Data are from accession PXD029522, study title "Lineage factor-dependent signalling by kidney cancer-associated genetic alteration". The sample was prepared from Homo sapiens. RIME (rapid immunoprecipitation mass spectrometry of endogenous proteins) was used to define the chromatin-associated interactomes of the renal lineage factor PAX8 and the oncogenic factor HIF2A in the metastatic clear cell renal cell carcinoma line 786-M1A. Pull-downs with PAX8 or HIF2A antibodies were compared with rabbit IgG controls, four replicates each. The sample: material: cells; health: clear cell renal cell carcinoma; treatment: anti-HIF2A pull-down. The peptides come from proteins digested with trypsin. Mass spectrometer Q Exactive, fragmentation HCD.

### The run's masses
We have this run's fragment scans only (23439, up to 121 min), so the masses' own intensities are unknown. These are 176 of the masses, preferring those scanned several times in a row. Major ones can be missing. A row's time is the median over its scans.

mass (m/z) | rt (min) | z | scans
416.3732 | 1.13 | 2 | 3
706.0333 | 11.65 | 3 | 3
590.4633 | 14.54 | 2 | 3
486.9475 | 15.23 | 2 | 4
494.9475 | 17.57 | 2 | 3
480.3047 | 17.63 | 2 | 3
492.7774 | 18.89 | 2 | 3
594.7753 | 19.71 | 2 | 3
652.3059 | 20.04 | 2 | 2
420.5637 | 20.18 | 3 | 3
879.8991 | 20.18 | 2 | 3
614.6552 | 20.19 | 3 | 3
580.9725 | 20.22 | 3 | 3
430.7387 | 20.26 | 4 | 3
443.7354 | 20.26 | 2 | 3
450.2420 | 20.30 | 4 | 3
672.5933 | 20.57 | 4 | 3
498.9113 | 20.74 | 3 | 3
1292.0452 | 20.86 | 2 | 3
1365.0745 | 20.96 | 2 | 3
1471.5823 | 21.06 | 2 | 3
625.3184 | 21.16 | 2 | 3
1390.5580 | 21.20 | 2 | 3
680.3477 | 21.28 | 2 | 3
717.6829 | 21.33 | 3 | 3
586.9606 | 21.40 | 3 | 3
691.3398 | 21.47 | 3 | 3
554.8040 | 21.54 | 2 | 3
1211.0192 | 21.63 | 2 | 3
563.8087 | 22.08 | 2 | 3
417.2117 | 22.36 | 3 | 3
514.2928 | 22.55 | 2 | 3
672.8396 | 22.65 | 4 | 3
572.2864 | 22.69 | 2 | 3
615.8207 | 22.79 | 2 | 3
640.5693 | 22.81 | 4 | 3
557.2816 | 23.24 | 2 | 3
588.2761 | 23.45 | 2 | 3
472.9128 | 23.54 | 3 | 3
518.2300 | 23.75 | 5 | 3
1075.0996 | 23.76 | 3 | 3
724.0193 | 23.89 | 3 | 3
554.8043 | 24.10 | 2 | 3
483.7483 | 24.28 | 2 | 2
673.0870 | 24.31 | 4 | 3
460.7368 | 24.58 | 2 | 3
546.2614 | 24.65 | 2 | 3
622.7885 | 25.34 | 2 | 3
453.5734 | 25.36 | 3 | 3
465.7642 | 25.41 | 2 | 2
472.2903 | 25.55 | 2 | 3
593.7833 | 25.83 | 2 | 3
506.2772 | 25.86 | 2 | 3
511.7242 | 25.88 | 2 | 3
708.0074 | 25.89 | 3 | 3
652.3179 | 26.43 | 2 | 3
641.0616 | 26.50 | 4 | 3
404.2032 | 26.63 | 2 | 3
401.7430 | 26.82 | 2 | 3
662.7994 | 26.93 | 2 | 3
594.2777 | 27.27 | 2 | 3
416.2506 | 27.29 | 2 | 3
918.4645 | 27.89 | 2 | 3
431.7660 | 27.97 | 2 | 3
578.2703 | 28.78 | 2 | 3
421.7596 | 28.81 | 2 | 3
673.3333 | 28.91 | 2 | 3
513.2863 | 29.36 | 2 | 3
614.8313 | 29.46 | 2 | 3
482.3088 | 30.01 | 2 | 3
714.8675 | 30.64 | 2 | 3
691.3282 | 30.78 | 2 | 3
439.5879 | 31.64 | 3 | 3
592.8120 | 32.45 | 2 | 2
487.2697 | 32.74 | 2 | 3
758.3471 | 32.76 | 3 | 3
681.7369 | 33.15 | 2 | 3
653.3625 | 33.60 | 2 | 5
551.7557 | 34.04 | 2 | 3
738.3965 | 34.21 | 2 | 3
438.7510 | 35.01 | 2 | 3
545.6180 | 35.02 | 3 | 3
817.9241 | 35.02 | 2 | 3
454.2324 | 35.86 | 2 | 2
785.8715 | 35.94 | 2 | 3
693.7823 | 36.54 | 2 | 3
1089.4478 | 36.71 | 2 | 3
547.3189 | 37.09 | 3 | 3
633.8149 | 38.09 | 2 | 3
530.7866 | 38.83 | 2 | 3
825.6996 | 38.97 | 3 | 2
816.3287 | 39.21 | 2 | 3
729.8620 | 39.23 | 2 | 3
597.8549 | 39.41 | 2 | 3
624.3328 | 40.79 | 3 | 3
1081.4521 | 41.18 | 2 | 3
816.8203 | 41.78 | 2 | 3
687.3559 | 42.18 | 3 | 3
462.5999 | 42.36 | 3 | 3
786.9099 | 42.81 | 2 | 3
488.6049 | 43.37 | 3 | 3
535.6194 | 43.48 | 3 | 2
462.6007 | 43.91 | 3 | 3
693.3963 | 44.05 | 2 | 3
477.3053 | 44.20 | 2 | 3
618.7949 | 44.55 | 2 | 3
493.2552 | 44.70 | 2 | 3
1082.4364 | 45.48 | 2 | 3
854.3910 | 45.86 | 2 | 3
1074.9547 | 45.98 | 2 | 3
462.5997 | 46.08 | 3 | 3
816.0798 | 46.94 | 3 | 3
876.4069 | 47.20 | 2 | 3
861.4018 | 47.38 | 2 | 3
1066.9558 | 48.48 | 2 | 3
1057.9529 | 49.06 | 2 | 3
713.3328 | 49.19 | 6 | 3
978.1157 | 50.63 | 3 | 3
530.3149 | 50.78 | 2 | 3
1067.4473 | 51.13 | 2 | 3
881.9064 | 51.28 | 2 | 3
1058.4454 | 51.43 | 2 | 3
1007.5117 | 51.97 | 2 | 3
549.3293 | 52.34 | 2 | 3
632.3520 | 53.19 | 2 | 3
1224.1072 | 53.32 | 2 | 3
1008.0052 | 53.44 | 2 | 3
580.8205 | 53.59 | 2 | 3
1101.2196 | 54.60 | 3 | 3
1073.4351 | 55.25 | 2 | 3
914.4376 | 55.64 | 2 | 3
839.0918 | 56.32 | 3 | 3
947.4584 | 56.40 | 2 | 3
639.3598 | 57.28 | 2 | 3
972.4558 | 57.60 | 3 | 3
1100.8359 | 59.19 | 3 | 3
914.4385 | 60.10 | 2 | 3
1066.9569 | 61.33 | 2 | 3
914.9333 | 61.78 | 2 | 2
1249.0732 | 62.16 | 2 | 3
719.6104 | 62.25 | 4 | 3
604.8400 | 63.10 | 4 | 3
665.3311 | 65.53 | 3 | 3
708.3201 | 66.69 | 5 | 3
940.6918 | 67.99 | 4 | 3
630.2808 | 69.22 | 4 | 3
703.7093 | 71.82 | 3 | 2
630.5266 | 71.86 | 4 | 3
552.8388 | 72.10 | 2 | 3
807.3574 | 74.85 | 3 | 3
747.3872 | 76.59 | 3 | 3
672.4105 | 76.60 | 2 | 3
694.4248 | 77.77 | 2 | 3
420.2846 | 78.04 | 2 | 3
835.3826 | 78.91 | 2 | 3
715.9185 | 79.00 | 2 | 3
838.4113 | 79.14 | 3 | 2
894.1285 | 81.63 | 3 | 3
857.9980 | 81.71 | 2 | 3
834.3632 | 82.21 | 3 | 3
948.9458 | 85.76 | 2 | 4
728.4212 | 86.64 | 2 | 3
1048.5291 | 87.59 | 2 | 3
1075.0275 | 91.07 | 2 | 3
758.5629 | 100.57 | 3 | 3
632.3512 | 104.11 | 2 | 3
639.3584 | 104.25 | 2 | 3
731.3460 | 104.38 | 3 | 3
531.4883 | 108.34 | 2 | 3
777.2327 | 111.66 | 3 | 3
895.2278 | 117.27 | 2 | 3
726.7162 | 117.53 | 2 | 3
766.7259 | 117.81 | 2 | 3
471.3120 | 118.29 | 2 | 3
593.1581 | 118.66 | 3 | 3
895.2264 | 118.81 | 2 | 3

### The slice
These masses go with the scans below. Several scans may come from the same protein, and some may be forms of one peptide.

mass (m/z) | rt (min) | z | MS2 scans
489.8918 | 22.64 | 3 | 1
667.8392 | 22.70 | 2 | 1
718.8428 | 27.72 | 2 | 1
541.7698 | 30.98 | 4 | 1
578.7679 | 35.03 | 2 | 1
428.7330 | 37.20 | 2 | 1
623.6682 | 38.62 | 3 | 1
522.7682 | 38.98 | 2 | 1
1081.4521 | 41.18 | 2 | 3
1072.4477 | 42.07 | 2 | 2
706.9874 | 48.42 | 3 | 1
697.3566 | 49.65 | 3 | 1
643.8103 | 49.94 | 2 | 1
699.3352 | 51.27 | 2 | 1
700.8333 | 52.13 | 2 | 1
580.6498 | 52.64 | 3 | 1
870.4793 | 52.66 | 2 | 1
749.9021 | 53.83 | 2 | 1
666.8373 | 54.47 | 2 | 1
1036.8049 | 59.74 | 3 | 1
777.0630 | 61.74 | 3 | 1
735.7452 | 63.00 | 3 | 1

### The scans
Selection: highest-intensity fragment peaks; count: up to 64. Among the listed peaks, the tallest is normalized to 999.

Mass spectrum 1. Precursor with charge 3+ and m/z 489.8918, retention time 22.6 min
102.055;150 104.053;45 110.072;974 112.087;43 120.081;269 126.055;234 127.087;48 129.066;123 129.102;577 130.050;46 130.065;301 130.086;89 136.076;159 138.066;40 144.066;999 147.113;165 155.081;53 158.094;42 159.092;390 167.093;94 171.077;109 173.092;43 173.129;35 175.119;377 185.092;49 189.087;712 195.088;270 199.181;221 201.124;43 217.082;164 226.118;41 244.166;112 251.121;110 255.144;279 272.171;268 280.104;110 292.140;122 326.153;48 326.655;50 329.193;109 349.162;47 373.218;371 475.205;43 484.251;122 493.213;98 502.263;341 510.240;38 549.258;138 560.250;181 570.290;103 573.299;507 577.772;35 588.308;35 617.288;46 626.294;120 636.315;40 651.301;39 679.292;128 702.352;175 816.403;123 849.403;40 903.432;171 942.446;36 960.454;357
Peak assignments: 175.119 -> y1, 272.171 -> y2, 373.218 -> y3, 502.263 -> y4, 573.299 -> y5, 816.403 -> y7, 903.432 -> y8, 960.454 -> y9, 549.258 -> y10^2+, 577.772 -> y11^2+, 626.294 -> y12^2+, 217.082 -> b2, 158.094 -> y1-NH3, 255.144 -> y2-NH3, 484.251 -> y4-H2O, 942.446 -> y9-H2O, 617.288 -> y12-H2O^2+, 189.087 -> a2, 127.087 -> int PG-CO, 155.081 -> int PG, 167.093 -> int GH-CO, 195.088 -> int GH, 292.140 -> int PGH, 349.162 -> int PGHG, 493.213 -> int PGHGSG, 102.055 -> imm. E, 110.072 -> imm. H, 112.087 -> imm. R-NH3, 159.092 -> imm. W
Proposed peptide: DTPGHGSGWAETPR - 99%
From: Splicing factor 3B subunit 1 (SF3B1, O75533)

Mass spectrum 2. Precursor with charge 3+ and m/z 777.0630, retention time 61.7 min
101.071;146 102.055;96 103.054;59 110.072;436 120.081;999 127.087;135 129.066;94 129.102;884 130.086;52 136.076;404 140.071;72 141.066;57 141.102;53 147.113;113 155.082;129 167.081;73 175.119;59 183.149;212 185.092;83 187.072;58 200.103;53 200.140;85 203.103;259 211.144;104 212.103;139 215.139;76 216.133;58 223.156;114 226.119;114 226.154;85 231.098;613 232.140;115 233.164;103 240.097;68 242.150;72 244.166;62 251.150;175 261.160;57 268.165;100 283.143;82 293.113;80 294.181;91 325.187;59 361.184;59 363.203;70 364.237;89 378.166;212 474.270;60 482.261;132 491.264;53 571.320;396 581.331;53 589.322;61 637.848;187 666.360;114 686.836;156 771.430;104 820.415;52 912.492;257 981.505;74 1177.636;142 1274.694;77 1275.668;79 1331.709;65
Peak assignments: 147.113 -> y1, 294.181 -> y2, 482.261 -> y4, 581.331 -> y5, 912.492 -> y8, 686.836 -> y12^2+, 820.415 -> y15^2+, 231.098 -> b2, 378.166 -> b3, 129.102 -> y1-H2O, 130.086 -> y1-NH3, 491.264 -> y9-H3PO4^2+, 1177.636 -> y11-H3PO4, 589.322 -> y11-H3PO4^2+, 1274.694 -> y12-H3PO4, 637.848 -> y12-H3PO4^2+, 1331.709 -> y13-H3PO4, 666.360 -> y13-H3PO4^2+, 771.430 -> y15-H3PO4^2+, 203.103 -> a2, 101.071 -> int GA-CO, 127.087 -> int GP-CO, 129.066 -> int GA, 155.082 -> int GP, 183.149 -> int PL-CO, 200.103 -> int GAA, 211.144 -> int PL, 233.164 -> int FL-CO, 242.150 -> int LGA, 261.160 -> int FL, 268.165 -> int PLG, 102.055 -> imm. E, 110.072 -> imm. H, 120.081 -> imm. F
Proposed peptide: TEFLGAAPLGPPVS[Phospho]PPHVSTFK - 99%
From: Endothelial PAS domain-containing protein 1 (EPAS1, Q99814)

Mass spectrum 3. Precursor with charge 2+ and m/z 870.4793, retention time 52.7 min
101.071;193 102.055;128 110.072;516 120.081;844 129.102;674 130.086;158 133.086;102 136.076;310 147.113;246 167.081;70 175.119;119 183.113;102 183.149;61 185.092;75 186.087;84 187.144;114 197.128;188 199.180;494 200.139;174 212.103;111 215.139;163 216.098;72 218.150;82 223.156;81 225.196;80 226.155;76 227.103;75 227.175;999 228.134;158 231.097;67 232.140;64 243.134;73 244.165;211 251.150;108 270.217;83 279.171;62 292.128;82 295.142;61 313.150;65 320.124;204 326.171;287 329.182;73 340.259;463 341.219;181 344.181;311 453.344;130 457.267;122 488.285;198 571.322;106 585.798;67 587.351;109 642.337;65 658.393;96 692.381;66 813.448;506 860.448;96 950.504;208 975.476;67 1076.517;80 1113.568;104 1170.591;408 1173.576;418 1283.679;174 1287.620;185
Peak assignments: 175.119 -> y1, 232.140 -> y2, 587.351 -> y5, 813.448 -> y7, 950.504 -> y8, 1113.568 -> y9, 1170.591 -> y10, 585.798 -> y10^2+, 1283.679 -> y11, 642.337 -> y11^2+, 215.139 -> b2, 344.181 -> b3, 457.267 -> b4, 197.128 -> b2-H2O, 326.171 -> b3-H2O, 187.144 -> a2, 102.055 -> imm. E, 110.072 -> imm. H, 136.076 -> imm. Y
Proposed peptide: ITELIGYHPEELLGR - 90%
From: Endothelial PAS domain-containing protein 1 (EPAS1, Q99814)

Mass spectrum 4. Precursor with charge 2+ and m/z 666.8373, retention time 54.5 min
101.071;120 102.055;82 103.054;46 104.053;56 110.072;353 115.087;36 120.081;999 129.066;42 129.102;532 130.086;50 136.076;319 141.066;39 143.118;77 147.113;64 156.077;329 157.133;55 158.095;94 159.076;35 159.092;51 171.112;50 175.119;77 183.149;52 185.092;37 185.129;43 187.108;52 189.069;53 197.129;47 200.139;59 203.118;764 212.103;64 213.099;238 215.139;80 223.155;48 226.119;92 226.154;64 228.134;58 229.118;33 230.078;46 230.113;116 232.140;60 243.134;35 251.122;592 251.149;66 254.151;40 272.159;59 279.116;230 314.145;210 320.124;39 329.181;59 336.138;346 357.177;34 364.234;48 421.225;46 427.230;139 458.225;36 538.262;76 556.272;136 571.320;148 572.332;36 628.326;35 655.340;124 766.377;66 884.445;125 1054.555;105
Peak assignments: 156.077 -> y1, 213.099 -> y2, 314.145 -> y3, 427.230 -> y4, 556.272 -> y5, 655.340 -> y6, 884.445 -> y8, 1054.555 -> y10, 279.116 -> b2, 336.138 -> b3, 538.262 -> y5-H2O, 766.377 -> y7-NH3, 251.122 -> a2, 141.066 -> int TG-H2O, 143.118 -> int GL-CO, 159.076 -> int TG, 171.112 -> int GL, 189.069 -> int MG, 197.129 -> int LT-H2O, 200.139 -> int QV-CO, 212.103 -> int TQ-H2O, 215.139 -> int LT, 228.134 -> int QV, 229.118 -> int VE, 230.113 -> int TQ, 243.134 -> int EL, 254.151 -> int GLT-H2O, 272.159 -> int GLT, 329.181 -> int TQV, 357.177 -> int QVE, 458.225 -> int TQVE, 101.071 -> imm. Q, 102.055 -> imm. E, 104.053 -> imm. M, 110.072 -> imm. H, 120.081 -> imm. F
Proposed peptide: FMGLTQVELTGH - 99%
From: Endothelial PAS domain-containing protein 1 (EPAS1, Q99814)

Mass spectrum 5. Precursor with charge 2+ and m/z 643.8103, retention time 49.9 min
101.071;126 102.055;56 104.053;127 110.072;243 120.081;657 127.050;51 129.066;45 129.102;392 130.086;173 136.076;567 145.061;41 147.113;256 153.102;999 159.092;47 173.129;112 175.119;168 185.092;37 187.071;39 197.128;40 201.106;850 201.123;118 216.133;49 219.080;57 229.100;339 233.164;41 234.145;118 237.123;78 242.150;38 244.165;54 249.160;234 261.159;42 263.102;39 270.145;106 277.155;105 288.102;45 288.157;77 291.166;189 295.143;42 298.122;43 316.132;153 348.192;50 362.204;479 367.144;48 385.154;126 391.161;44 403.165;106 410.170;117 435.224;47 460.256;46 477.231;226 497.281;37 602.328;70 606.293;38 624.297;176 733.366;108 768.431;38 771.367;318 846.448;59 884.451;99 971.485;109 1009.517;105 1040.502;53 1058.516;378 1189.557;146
Peak assignments: 147.113 -> y1, 234.145 -> y2, 291.166 -> y3, 362.204 -> y4, 477.231 -> y5, 624.297 -> y6, 771.367 -> y7, 884.451 -> y8, 971.485 -> y9, 1058.516 -> y10, 1189.557 -> y11, 229.100 -> b2, 316.132 -> b3, 403.165 -> b4, 129.102 -> y1-H2O, 130.086 -> y1-NH3, 216.133 -> y2-H2O, 606.293 -> y6-H2O, 1040.502 -> y10-H2O, 298.122 -> b3-H2O, 385.154 -> b4-H2O, 201.106 -> a2, 101.071 -> int AG-CO, 127.050 -> int GS-H2O, 129.066 -> int AG, 145.061 -> int GS, 173.129 -> int SI-CO, 187.071 -> int DA, 201.123 -> int SI, 219.080 -> int MS, 233.164 -> int IF-CO, 261.159 -> int IF, 263.102 -> int FD, 270.145 -> int SSI-H2O, 288.157 -> int SSI, 295.143 -> int FF, 348.192 -> int SIF, 391.161 -> int FDAG, 410.170 -> int FFD, 435.224 -> int SSIF, 104.053 -> imm. M, 120.081 -> imm. F
Proposed peptide: PMSSIFFDAGSK - 99%
From: Endothelial PAS domain-containing protein 1 (EPAS1, Q99814)

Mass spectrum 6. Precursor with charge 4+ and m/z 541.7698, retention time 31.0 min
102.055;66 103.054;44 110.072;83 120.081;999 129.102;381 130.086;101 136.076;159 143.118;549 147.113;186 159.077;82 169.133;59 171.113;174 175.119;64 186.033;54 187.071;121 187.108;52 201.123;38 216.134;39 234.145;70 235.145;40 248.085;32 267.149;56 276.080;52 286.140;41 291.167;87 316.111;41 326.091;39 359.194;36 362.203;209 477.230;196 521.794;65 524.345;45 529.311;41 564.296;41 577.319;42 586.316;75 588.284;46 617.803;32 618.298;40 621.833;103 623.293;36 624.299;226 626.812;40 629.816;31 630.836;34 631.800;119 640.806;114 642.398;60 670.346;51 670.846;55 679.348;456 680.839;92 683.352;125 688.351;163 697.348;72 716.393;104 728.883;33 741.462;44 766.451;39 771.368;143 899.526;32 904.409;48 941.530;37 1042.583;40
Relative to scan 5, the neutral mass is about 877.44 Da heavier. The peaks in common include scan 5's y1, y2, y3, y4, y5, y6 and y7.
Peak assignments: 147.113 -> y1, 234.145 -> y2, 291.167 -> y3, 362.203 -> y4, 477.230 -> y5, 624.299 -> y6, 771.368 -> y7, 359.194 -> b3, 640.806 -> b11^2+, 697.348 -> b12^2+, 129.102 -> y1-H2O, 130.086 -> y1-NH3, 216.134 -> y2-H2O, 588.284 -> b10-H2O^2+, 631.800 -> b11-H2O^2+, 159.077 -> int DA-CO, 187.071 -> int DA, 201.123 -> int SI, 102.055 -> imm. E, 110.072 -> imm. H, 120.081 -> imm. F
Proposed peptide: KTEPEHRPMSSIFFDAGSK - 99%
From: Endothelial PAS domain-containing protein 1 (EPAS1, Q99814)

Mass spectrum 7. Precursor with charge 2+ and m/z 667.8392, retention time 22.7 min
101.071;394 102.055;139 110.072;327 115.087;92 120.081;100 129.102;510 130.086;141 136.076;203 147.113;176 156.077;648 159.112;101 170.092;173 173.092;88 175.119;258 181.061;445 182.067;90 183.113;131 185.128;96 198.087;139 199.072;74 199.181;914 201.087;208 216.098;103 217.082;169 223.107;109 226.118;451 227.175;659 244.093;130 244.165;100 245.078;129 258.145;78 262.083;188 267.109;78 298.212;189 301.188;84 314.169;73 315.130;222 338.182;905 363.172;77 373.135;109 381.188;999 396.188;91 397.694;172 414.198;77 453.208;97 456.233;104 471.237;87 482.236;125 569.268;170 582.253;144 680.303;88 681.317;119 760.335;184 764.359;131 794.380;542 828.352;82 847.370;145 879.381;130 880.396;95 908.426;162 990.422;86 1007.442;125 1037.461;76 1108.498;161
Peak assignments: 156.077 -> y1, 381.188 -> y3, 482.236 -> y4, 569.268 -> y5, 794.380 -> y7, 397.694 -> y7^2+, 908.426 -> y8, 1037.461 -> y9, 1108.498 -> y10, 227.175 -> b2, 298.212 -> b3, 267.109 -> y2-NH3, 680.303 -> y6-NH3, 199.181 -> a2, 314.169 -> int LAE, 315.130 -> int AEN, 414.198 -> int PQST, 101.071 -> imm. Q, 102.055 -> imm. E, 110.072 -> imm. H
Proposed peptide: LLAENPQSTPQH - 99%
From: Endothelial PAS domain-containing protein 1 (EPAS1, Q99814)

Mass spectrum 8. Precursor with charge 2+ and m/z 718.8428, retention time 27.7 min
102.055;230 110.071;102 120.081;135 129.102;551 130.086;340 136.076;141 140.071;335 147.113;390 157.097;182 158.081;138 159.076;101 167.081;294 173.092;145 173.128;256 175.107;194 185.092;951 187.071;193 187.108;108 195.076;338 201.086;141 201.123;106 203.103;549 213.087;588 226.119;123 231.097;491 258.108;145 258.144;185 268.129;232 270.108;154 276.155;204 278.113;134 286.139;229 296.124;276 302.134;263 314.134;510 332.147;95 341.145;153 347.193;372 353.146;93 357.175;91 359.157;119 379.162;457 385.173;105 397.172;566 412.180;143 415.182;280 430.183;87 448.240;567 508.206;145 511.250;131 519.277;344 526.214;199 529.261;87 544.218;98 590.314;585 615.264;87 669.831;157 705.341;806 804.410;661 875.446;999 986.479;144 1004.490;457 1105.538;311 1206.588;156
Peak assignments: 147.113 -> y1, 276.155 -> y2, 347.193 -> y3, 448.240 -> y4, 519.277 -> y5, 590.314 -> y6, 705.341 -> y7, 804.410 -> y8, 875.446 -> y9, 1004.490 -> y10, 1105.538 -> y11, 1206.588 -> y12, 231.097 -> b2, 332.147 -> b3, 129.102 -> y1-H2O, 130.086 -> y1-NH3, 258.144 -> y2-H2O, 986.479 -> y10-H2O, 213.087 -> b2-H2O, 314.134 -> b3-H2O, 415.182 -> b4-H2O, 615.264 -> b6-H2O, 102.055 -> a1, 203.103 -> a2, 159.076 -> int DA-CO, 173.092 -> int AT, 187.071 -> int DA, 201.086 -> int EA, 258.108 -> int DAA, 286.139 -> int AVD, 302.134 -> int TEA, 357.175 -> int AVDA, 359.157 -> int DAAT
Proposed peptide: ETTTEAVDAATAEK - 99%
From: Immunoglobulin G-binding protein G (spg, P06654, Streptococcus sp.), a common contaminant

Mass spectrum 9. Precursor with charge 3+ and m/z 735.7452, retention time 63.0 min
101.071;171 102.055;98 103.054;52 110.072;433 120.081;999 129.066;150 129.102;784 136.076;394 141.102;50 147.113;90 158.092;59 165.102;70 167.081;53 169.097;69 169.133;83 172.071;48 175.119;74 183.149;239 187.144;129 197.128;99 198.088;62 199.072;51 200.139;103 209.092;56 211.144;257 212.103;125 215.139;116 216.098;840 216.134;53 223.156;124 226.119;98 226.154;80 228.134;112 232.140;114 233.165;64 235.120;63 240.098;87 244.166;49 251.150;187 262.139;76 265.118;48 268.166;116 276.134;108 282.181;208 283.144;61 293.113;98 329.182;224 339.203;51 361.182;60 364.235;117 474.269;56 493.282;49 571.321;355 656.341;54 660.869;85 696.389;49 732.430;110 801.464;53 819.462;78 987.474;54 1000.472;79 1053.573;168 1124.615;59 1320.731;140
Peak assignments: 147.113 -> y1, 262.139 -> y2, 732.430 -> y6, 819.462 -> y7, 1053.573 -> y9, 1124.615 -> y10, 1320.731 -> y12, 660.869 -> y12^2+, 696.389 -> y13^2+, 801.464 -> y15^2+, 216.098 -> b2, 329.182 -> b3, 129.102 -> y1-H2O, 198.088 -> b2-H2O, 199.072 -> b2-NH3, 268.166 -> int APV, 282.181 -> int PLA, 339.203 -> int QPL, 101.071 -> imm. Q, 110.072 -> imm. H, 120.081 -> imm. F
Proposed peptide: TNIFQPLAPVAPHSPFLLDK - 99%
From: Endothelial PAS domain-containing protein 1 (EPAS1, Q99814)

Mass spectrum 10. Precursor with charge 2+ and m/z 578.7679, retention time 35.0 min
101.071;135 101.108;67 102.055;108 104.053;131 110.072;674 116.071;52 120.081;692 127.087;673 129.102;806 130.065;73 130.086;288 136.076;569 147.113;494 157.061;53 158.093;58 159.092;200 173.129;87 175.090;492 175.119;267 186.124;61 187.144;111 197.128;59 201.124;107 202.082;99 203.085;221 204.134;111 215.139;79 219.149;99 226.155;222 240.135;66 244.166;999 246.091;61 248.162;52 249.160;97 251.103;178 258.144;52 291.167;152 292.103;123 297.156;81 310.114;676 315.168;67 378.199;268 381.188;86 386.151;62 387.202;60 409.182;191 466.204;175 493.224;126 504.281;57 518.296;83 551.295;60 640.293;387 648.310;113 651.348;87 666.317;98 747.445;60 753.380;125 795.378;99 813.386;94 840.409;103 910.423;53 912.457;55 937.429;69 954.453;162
Peak assignments: 147.113 -> y1, 204.134 -> y2, 291.167 -> y3, 378.199 -> y4, 493.224 -> y5, 640.293 -> y6, 753.380 -> y7, 840.409 -> y8, 954.453 -> y9, 203.085 -> b2, 129.102 -> y1-H2O, 130.086 -> y1-NH3, 186.124 -> y2-H2O, 937.429 -> y9-NH3, 386.151 -> b4-H2O, 175.090 -> a2, 297.156 -> int NSI-H2O, 315.168 -> int NSI, 101.108 -> imm. K, 104.053 -> imm. M, 120.081 -> imm. F
Proposed peptide: AMNSIFDSSGK - 99%
From: Endothelial PAS domain-containing protein 1 (EPAS1, Q99814)

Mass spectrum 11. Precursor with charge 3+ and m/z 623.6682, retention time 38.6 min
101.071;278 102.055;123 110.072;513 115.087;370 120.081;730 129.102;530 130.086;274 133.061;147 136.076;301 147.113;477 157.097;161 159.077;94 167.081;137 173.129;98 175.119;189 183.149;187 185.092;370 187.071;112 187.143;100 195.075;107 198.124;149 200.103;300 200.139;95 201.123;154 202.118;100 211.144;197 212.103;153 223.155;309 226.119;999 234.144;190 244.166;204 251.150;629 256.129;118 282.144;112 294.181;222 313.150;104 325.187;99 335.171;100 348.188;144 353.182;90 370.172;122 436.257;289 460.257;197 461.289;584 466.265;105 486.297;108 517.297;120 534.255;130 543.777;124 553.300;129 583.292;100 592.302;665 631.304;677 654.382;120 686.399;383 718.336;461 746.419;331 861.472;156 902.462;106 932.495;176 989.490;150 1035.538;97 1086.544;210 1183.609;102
Peak assignments: 147.113 -> y1, 234.144 -> y2, 348.188 -> y3, 534.255 -> y5, 631.304 -> y6, 718.336 -> y7, 902.462 -> y9, 989.490 -> y10, 1086.544 -> y11, 543.777 -> y11^2+, 1183.609 -> y12, 592.302 -> y12^2+, 251.150 -> b2, 461.289 -> b4, 686.399 -> b6, 129.102 -> y1-H2O, 130.086 -> y1-NH3, 583.292 -> y12-H2O^2+, 223.155 -> a2, 157.097 -> int PS-CO, 159.077 -> int SA, 167.081 -> int PS-H2O, 173.129 -> int IS-CO, 183.149 -> int LP-CO, 185.092 -> int PS, 187.071 -> int GE, 198.124 -> int PQ-CO, 201.123 -> int IS, 211.144 -> int LP, 226.119 -> int PQ, 256.129 -> int PSA, 282.144 -> int PPS, 353.182 -> int PPSA, 436.257 -> int PLPQ, 466.265 -> int PPSAI, 553.300 -> int PPSAIS, 101.071 -> imm. Q, 102.055 -> imm. E, 110.072 -> imm. H
Proposed peptide: HLPLPQPPSAISPGENSK - 99%
From: Endothelial PAS domain-containing protein 1 (EPAS1, Q99814)

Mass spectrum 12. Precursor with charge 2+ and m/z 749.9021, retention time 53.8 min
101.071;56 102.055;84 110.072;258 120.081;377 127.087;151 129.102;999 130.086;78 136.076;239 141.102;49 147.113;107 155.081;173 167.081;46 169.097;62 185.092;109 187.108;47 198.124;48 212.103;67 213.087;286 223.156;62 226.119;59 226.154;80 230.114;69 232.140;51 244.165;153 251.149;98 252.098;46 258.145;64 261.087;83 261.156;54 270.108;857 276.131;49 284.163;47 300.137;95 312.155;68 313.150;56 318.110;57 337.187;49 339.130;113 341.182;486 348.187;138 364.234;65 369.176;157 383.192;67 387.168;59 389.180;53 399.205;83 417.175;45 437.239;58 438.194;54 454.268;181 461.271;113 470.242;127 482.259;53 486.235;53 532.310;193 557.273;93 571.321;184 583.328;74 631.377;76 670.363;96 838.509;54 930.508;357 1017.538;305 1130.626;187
Peak assignments: 147.113 -> y1, 261.156 -> y2, 348.187 -> y3, 461.271 -> y4, 532.310 -> y5, 631.377 -> y6, 930.508 -> y9, 1017.538 -> y10, 1130.626 -> y11, 155.081 -> b2, 270.108 -> b3, 369.176 -> b4, 482.259 -> b5, 129.102 -> y1-H2O, 130.086 -> y1-NH3, 252.098 -> b3-H2O, 127.087 -> a2, 341.182 -> a4, 454.268 -> a5, 300.137 -> int PAM, 312.155 -> int PDV, 387.168 -> int SPAM, 399.205 -> int PAMV, 470.242 -> int PAMVA, 583.328 -> int PAMVAL
Proposed peptide: GPDVLSPAMVALSNK - 99%
From: Endothelial PAS domain-containing protein 1 (EPAS1, Q99814)

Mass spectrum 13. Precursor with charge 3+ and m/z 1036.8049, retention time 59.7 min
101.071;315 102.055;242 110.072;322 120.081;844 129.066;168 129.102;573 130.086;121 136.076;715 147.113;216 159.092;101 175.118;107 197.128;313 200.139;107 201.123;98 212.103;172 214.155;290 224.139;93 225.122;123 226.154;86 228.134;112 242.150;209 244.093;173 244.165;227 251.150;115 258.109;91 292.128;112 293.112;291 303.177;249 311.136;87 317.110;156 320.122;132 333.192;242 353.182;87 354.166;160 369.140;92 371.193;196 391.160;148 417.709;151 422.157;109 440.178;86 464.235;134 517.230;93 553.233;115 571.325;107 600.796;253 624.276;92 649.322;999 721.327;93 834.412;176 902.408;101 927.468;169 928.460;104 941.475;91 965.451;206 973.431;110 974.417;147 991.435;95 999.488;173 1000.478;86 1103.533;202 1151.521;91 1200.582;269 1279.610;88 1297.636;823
Peak assignments: 147.113 -> y1, 333.192 -> y2, 464.235 -> y3, 1103.533 -> y10, 1200.582 -> y11, 600.796 -> y11^2+, 1297.636 -> y12, 649.322 -> y12^2+, 242.150 -> b2, 371.193 -> b3, 991.435 -> b8, 129.102 -> y1-H2O, 130.086 -> y1-NH3, 224.139 -> b2-H2O, 225.122 -> b2-NH3, 353.182 -> b3-H2O, 354.166 -> b3-NH3, 517.230 -> b4-NH3, 973.431 -> b8-H2O, 974.417 -> b8-NH3, 101.071 -> a1, 214.155 -> a2, 201.123 -> int LS, 212.103 -> int PGG, 244.093 -> int QD, 251.150 -> int HL, 258.109 -> int EQ, 293.112 -> int EY, 317.110 -> int SGGD, 391.160 -> int FQD, 422.157 -> int EYE, 102.055 -> imm. E, 110.072 -> imm. H, 120.081 -> imm. F, 136.076 -> imm. Y, 159.092 -> imm. W
Proposed peptide: QLEYEEQAFQDLSGGDPPGGSTSHLMWK with an M+1 precursor - 75%; QLEYEEQAFQ[Deamidated]DLSGGDPPGGSTSHLMWK - 10%
Deamidation and a 13C precursor both add about 1 Da.
From: Endothelial PAS domain-containing protein 1 (EPAS1, Q99814)

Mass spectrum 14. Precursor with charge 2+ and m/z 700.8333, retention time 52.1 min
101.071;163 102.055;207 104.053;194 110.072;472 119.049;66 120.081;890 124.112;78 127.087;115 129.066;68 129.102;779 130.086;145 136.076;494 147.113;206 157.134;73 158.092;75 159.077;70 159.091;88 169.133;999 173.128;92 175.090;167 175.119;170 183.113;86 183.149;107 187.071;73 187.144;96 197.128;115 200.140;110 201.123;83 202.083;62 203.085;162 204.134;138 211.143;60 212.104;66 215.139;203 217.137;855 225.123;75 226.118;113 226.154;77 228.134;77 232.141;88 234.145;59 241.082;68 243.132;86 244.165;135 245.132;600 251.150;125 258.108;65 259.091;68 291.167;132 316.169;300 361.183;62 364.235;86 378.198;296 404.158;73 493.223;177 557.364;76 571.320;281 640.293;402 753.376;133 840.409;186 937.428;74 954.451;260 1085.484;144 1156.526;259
Relative to scan 10, this peptide measures about 244.13 Da heavier. The peaks in common include scan 10's y2, y3, y4, y5, y6, y7, y8 and y9.
Peak assignments: 147.113 -> y1, 204.134 -> y2, 291.167 -> y3, 378.198 -> y4, 493.223 -> y5, 640.293 -> y6, 753.376 -> y7, 840.409 -> y8, 954.451 -> y9, 1085.484 -> y10, 1156.526 -> y11, 245.132 -> b2, 316.169 -> b3, 129.102 -> y1-H2O, 130.086 -> y1-NH3, 937.428 -> y9-NH3, 217.137 -> a2, 173.128 -> int SI-CO, 175.090 -> int MA-CO, 183.113 -> int SI-H2O, 201.123 -> int SI, 202.083 -> int NS, 203.085 -> int MA, 404.158 -> int AMNS, 104.053 -> imm. M, 120.081 -> imm. F
Proposed peptide: LMAMNSIFDSSGK - 99%
From: Endothelial PAS domain-containing protein 1 (EPAS1, Q99814)

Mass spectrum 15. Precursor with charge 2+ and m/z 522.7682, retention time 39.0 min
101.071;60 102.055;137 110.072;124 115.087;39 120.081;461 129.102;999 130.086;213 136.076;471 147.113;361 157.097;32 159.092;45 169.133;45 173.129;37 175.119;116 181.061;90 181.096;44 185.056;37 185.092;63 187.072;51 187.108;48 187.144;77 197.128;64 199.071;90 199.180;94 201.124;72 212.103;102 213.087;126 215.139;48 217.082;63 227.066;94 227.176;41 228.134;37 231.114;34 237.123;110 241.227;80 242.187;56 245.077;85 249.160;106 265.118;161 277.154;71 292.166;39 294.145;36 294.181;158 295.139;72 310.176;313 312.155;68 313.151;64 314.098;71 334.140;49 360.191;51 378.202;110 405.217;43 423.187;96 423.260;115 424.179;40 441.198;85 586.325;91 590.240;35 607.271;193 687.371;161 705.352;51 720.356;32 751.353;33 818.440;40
Peak assignments: 147.113 -> y1, 310.176 -> y2, 423.260 -> y3, 586.325 -> y4, 687.371 -> y5, 245.077 -> b2, 129.102 -> y1-H2O, 130.086 -> y1-NH3, 292.166 -> y2-H2O, 227.066 -> b2-H2O, 441.198 -> b4-H2O, 102.055 -> a1, 217.082 -> a2, 360.191 -> int ITY-H2O, 378.202 -> int ITY, 136.076 -> imm. Y
Proposed peptide: EDITYLYK - 99%
From: Protein-glutamine gamma-glutamyltransferase K (TGM1, P22735)

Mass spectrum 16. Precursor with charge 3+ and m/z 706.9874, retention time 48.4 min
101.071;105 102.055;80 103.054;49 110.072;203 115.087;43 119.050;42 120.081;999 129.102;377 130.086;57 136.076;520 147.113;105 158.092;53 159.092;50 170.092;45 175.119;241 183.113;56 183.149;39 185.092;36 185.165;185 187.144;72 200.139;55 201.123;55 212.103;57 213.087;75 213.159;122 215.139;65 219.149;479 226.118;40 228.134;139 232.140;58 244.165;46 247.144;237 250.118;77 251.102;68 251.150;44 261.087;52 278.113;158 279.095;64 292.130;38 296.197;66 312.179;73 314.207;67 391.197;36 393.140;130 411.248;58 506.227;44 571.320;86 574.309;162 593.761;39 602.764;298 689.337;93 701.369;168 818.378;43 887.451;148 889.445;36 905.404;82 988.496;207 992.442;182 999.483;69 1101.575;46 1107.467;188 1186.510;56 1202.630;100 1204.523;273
Peak assignments: 175.119 -> y1, 312.179 -> y2, 411.248 -> y3, 574.309 -> y4, 689.337 -> y5, 818.378 -> y6, 905.404 -> y7, 992.442 -> y8, 1107.467 -> y9, 1204.523 -> y10, 602.764 -> y10^2+, 247.144 -> b2, 158.092 -> y1-NH3, 1186.510 -> y10-H2O, 593.761 -> y10-H2O^2+, 219.149 -> a2, 185.092 -> int PN[Deamidated]-CO, 185.165 -> int VI-CO, 200.139 -> int IN-CO, 213.087 -> int PN[Deamidated], 213.159 -> int VI, 228.134 -> int IN, 250.118 -> int NY-CO, 278.113 -> int NY, 391.197 -> int INY, 393.140 -> int NYD, 506.227 -> int INYD, 102.055 -> imm. E, 110.072 -> imm. H, 120.081 -> imm. F, 136.076 -> imm. Y
Proposed peptide: FVINYDYPN[Deamidated]SSEDYVHR - 99%
From: Probable ATP-dependent RNA helicase DDX17 (DDX17, Q92841)

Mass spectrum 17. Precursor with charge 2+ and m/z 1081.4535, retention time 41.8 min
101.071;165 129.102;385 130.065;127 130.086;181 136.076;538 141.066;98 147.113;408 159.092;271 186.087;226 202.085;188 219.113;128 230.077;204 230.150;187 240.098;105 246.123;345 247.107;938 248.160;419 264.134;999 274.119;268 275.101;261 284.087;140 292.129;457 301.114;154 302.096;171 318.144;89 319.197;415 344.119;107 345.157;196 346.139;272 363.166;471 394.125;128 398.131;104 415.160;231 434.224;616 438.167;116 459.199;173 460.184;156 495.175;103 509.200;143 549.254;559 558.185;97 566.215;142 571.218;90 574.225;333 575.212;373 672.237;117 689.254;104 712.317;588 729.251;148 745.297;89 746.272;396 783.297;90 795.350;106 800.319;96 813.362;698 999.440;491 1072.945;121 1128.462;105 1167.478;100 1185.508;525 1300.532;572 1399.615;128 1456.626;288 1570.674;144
Peak assignments: 147.113 -> y1, 248.160 -> y2, 319.197 -> y3, 434.224 -> y4, 549.254 -> y5, 712.317 -> y6, 813.362 -> y7, 999.440 -> y8, 1185.508 -> y10, 1300.532 -> y11, 1399.615 -> y12, 1456.626 -> y13, 1570.674 -> y14, 292.129 -> b2, 363.166 -> b3, 129.102 -> y1-H2O, 130.086 -> y1-NH3, 230.150 -> y2-H2O, 795.350 -> y7-H2O, 274.119 -> b2-H2O, 275.101 -> b2-NH3, 345.157 -> b3-H2O, 346.139 -> b3-NH3, 459.199 -> b4-H2O, 460.184 -> b4-NH3, 574.225 -> b5-H2O, 575.212 -> b5-NH3, 689.254 -> b6-NH3, 745.297 -> b7-H2O, 746.272 -> b7-NH3, 101.071 -> a1, 264.134 -> a2, 1072.945 -> parent-NH3^2+, 186.087 -> int AN, 230.077 -> int ND, 284.087 -> int DGE-H2O, 301.114 -> int AND, 302.096 -> int DGE, 344.119 -> int NDN, 394.125 -> int YDD, 415.160 -> int ANDN, 495.175 -> int TYDD, 136.076 -> imm. Y, 159.092 -> imm. W
Proposed peptide: QYANDNGVDGEWTYDDATK - 99%
From: Immunoglobulin G-binding protein G (spg, P06654, Streptococcus sp.), a common contaminant

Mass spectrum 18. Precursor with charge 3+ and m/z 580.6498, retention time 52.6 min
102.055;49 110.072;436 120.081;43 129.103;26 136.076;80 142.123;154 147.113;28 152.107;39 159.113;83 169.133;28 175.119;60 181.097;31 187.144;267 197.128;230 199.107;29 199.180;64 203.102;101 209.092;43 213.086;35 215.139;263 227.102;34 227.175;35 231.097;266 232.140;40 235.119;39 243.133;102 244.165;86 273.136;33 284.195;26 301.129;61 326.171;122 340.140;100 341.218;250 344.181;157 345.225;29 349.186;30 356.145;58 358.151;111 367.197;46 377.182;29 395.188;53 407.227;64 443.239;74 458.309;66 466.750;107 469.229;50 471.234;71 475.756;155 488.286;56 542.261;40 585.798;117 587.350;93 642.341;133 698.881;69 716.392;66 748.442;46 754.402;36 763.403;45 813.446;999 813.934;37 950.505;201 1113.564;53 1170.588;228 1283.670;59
The same neutral mass as scan 3, in a different charge state and at about the same time. Shared peaks include scan 3's y5, y7, y8, y9, y10, y10^2+, y11 and y11^2+.
Peak assignments: 175.119 -> y1, 232.140 -> y2, 345.225 -> y3, 458.309 -> y4, 587.350 -> y5, 716.392 -> y6, 813.446 -> y7, 407.227 -> y7^2+, 950.505 -> y8, 475.756 -> y8^2+, 1113.564 -> y9, 1170.588 -> y10, 585.798 -> y10^2+, 1283.670 -> y11, 642.341 -> y11^2+, 698.881 -> y12^2+, 763.403 -> y13^2+, 813.934 -> y14^2+, 215.139 -> b2, 344.181 -> b3, 466.750 -> y8-H2O^2+, 754.402 -> y13-H2O^2+, 197.128 -> b2-H2O, 326.171 -> b3-H2O, 187.144 -> a2, 199.107 -> int PE-CO, 199.180 -> int LI-CO, 203.102 -> int TE-CO, 209.092 -> int PE-H2O, 213.086 -> int TE-H2O, 227.102 -> int PE, 227.175 -> int LI, 231.097 -> int TE, 235.119 -> int HP, 243.133 -> int EL, 273.136 -> int YH-CO, 284.195 -> int LIG, 301.129 -> int YH, 356.145 -> int PEE, 358.151 -> int GYH, 469.229 -> int PEEL, 471.234 -> int IGYH, 102.055 -> imm. E, 110.072 -> imm. H, 136.076 -> imm. Y
Proposed peptide: ITELIGYHPEELLGR - 99%
From: Endothelial PAS domain-containing protein 1 (EPAS1, Q99814)

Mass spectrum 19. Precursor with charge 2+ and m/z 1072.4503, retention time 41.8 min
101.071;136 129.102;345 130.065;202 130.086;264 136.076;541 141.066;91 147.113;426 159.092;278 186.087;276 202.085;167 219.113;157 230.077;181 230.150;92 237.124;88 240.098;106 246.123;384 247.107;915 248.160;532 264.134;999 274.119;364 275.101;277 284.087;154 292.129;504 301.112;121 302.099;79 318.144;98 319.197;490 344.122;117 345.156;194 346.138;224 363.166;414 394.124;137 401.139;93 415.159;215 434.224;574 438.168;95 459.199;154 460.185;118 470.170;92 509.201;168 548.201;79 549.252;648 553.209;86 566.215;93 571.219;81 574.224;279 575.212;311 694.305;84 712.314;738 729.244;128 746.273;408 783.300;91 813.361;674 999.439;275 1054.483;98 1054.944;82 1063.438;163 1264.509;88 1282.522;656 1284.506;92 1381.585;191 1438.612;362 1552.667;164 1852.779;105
Relative to scan 17, this peptide measures about 18.01 Da lighter. Shared peaks include that scan's y1, y2, y3, y4, y5, y6, y7 and y8. Moved by the same mass: that scan's y11 to 1282.522, y12 to 1381.585, y13 to 1438.612, y14 to 1552.667.
Peak assignments: 147.113 -> y1, 248.160 -> y2, 319.197 -> y3, 434.224 -> y4, 549.252 -> y5, 712.314 -> y6, 813.361 -> y7, 999.439 -> y8, 1282.522 -> y11, 1381.585 -> y12, 1438.612 -> y13, 1552.667 -> y14, 292.129 -> b2, 363.166 -> b3, 129.102 -> y1-H2O, 130.086 -> y1-NH3, 230.150 -> y2-H2O, 694.305 -> y6-H2O, 1264.509 -> y11-H2O, 274.119 -> b2-H2O, 275.101 -> b2-NH3, 345.156 -> b3-H2O, 346.138 -> b3-NH3, 459.199 -> b4-H2O, 460.185 -> b4-NH3, 574.224 -> b5-H2O, 575.212 -> b5-NH3, 746.273 -> b7-NH3, 101.071 -> a1, 264.134 -> a2, 1063.438 -> parent-H2O^2+, 186.087 -> int AN, 230.077 -> int ND, 284.087 -> int D[Dehydrated]GE, 301.112 -> int AND, 302.099 -> int DDA, 344.122 -> int NDN, 394.124 -> int YDD, 401.139 -> int NDNG, 415.159 -> int ANDN, 470.170 -> int D[Dehydrated]GEW, 136.076 -> imm. Y, 159.092 -> imm. W
Proposed peptide: QYANDNGVD[Dehydrated]GEWTYDDATK - 65%; QYANDNGVDGE[Dehydrated]WTYDDATK - 25%
Too few site-determining ions to place the modification firmly.
From: Immunoglobulin G-binding protein G (spg, P06654, Streptococcus sp.), a common contaminant

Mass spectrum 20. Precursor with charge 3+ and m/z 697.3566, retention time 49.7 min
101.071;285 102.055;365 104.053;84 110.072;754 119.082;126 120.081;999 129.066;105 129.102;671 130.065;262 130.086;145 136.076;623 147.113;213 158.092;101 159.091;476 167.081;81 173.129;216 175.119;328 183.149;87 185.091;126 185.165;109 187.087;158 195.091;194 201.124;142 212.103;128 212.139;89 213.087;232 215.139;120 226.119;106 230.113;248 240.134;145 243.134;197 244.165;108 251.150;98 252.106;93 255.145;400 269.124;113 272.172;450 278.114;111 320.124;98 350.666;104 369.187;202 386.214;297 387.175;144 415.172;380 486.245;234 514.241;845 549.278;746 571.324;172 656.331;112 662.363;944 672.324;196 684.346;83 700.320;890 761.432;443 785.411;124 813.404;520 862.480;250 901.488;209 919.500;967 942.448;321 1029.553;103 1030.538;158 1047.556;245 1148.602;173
Peak assignments: 175.119 -> y1, 272.172 -> y2, 386.214 -> y3, 549.278 -> y4, 662.363 -> y5, 761.432 -> y6, 862.480 -> y7, 919.500 -> y8, 1047.556 -> y9, 1148.602 -> y10, 195.091 -> b2, 252.106 -> b3, 415.172 -> b4, 514.241 -> b5, 700.320 -> b6, 350.666 -> b6^2+, 813.404 -> b7, 942.448 -> b8, 158.092 -> y1-NH3, 255.145 -> y2-NH3, 369.187 -> y3-NH3, 901.488 -> y8-H2O, 1029.553 -> y9-H2O, 1030.538 -> y9-NH3, 387.175 -> a4, 486.245 -> a5, 672.324 -> a6, 785.411 -> a7, 173.129 -> int TV-CO, 201.124 -> int TV, 212.103 -> int NP, 215.139 -> int LE-CO, 230.113 -> int TQ, 243.134 -> int LE, 278.114 -> int YN, 101.071 -> imm. Q, 102.055 -> imm. E, 110.072 -> imm. H, 136.076 -> imm. Y, 159.091 -> imm. W
Proposed peptide: HGGYVWLETQGTVIYNPR - 99%
From: Endothelial PAS domain-containing protein 1 (EPAS1, Q99814)

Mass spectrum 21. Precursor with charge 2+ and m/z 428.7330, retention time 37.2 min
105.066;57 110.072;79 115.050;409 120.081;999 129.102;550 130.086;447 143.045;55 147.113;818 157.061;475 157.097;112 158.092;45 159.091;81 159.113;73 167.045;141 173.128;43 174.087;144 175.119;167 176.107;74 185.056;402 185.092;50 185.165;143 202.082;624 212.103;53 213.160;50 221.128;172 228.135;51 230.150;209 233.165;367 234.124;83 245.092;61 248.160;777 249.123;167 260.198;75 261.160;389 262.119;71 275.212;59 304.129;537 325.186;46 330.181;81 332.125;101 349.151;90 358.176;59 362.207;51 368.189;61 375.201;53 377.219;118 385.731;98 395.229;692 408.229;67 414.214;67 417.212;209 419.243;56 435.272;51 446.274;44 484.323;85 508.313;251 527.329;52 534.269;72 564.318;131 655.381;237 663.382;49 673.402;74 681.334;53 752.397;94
Peak assignments: 147.113 -> y1, 248.160 -> y2, 395.229 -> y3, 508.313 -> y4, 655.381 -> y5, 202.082 -> b2, 349.151 -> b3, 129.102 -> y1-H2O, 130.086 -> y1-NH3, 230.150 -> y2-H2O, 377.219 -> y3-H2O, 752.397 -> y6-NH3, 185.056 -> b2-NH3, 332.125 -> b3-NH3, 174.087 -> a2, 221.128 -> int FT-CO, 233.165 -> int FL-CO, 234.124 -> int NF-CO, 249.123 -> int FT, 261.160 -> int FL, 262.119 -> int NF, 362.207 -> int LFT, 375.201 -> int NFL, 408.229 -> int FLF, 120.081 -> imm. F
Proposed peptide: SNFLFTK - 99%
From: Endothelial PAS domain-containing protein 1 (EPAS1, Q99814)

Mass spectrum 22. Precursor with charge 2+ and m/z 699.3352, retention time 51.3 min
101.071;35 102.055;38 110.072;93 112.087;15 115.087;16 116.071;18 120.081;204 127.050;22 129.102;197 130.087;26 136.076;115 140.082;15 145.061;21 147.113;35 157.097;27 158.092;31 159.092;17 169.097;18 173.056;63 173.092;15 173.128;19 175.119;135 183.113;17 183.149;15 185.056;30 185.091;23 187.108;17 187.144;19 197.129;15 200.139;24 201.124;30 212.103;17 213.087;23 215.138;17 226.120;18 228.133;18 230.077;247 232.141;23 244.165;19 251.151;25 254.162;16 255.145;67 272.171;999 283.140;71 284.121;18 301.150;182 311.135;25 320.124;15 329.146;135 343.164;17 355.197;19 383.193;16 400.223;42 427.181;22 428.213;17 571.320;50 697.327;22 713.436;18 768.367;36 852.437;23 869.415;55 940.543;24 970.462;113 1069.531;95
Peak assignments: 175.119 -> y1, 272.171 -> y2, 697.327 -> y5, 768.367 -> y6, 869.415 -> y7, 970.462 -> y8, 1069.531 -> y9, 173.056 -> b2, 230.077 -> b3, 329.146 -> b4, 428.213 -> b5, 158.092 -> y1-NH3, 254.162 -> y2-H2O, 255.145 -> y2-NH3, 311.135 -> b4-H2O, 145.061 -> a2, 301.150 -> a4, 129.102 -> int GV-CO, 157.097 -> int GV, 173.092 -> int TA, 173.128 -> int VT-CO, 183.113 -> int VT-H2O, 185.091 -> int DP-CO, 201.124 -> int VT, 213.087 -> int DP, 112.087 -> imm. R-NH3, 120.081 -> imm. F, 136.076 -> imm. Y
Proposed peptide: N[Deamidated]GGVVTTAFYDPR - 98%
From: Large ribosomal subunit protein uL15m (MRPL15, Q9P015)

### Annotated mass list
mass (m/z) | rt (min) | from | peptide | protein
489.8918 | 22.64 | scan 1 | DTPGHGSGWAETPR | SF3B1
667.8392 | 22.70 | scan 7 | LLAENPQSTPQH | EPAS1
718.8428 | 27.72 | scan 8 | ETTTEAVDAATAEK | spg of Streptococcus sp., a contaminant
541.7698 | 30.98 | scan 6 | KTEPEHRPMSSIFFDAGSK | EPAS1
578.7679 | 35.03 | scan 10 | AMNSIFDSSGK | EPAS1
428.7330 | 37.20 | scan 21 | SNFLFTK | EPAS1
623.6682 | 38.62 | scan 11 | HLPLPQPPSAISPGENSK | EPAS1
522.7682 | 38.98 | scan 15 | EDITYLYK | TGM1
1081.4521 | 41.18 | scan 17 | QYANDNGVDGEWTYDDATK | spg of Streptococcus sp., a contaminant
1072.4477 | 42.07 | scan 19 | QYANDNGVD[Dehydrated]GEWTYDDATK (site uncertain) | spg of Streptococcus sp., a contaminant
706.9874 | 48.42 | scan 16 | FVINYDYPN[Deamidated]SSEDYVHR | DDX17
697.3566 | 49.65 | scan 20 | HGGYVWLETQGTVIYNPR | EPAS1
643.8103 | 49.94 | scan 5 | PMSSIFFDAGSK | EPAS1
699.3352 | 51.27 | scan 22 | N[Deamidated]GGVVTTAFYDPR | MRPL15
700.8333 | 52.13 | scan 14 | LMAMNSIFDSSGK | EPAS1
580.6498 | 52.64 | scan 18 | ITELIGYHPEELLGR | EPAS1
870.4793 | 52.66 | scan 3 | ITELIGYHPEELLGR | EPAS1
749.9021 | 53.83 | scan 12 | GPDVLSPAMVALSNK | EPAS1
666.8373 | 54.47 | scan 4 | FMGLTQVELTGH | EPAS1
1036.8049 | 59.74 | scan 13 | QLEYEEQAFQDLSGGDPPGGSTSHLMWK with an M+1 precursor (uncertain) | EPAS1
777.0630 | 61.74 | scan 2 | TEFLGAAPLGPPVS[Phospho]PPHVSTFK | EPAS1
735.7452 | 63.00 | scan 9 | TNIFQPLAPVAPHSPFLLDK | EPAS1

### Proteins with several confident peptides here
- Scans 2, 3, 4, 5, 6, 7, 9, 10, 11, 12, 13, 14, 18, 20 and 21: 14 peptides of Endothelial PAS domain-containing protein 1 (EPAS1, Q99814). These scans cover residues 118-129, 261-275, 313-330, 367-379, 386-392, 551-562, 568-587, 596-614, 659-680, 691-705, 711-738 and 779-796 of its 870 residues.
- Scans 8, 17 and 19: 2 peptides of Immunoglobulin G-binding protein G (spg, P06654, Streptococcus sp.), a common contaminant. These scans cover residues 241-254 and 258-276 of its 448 residues.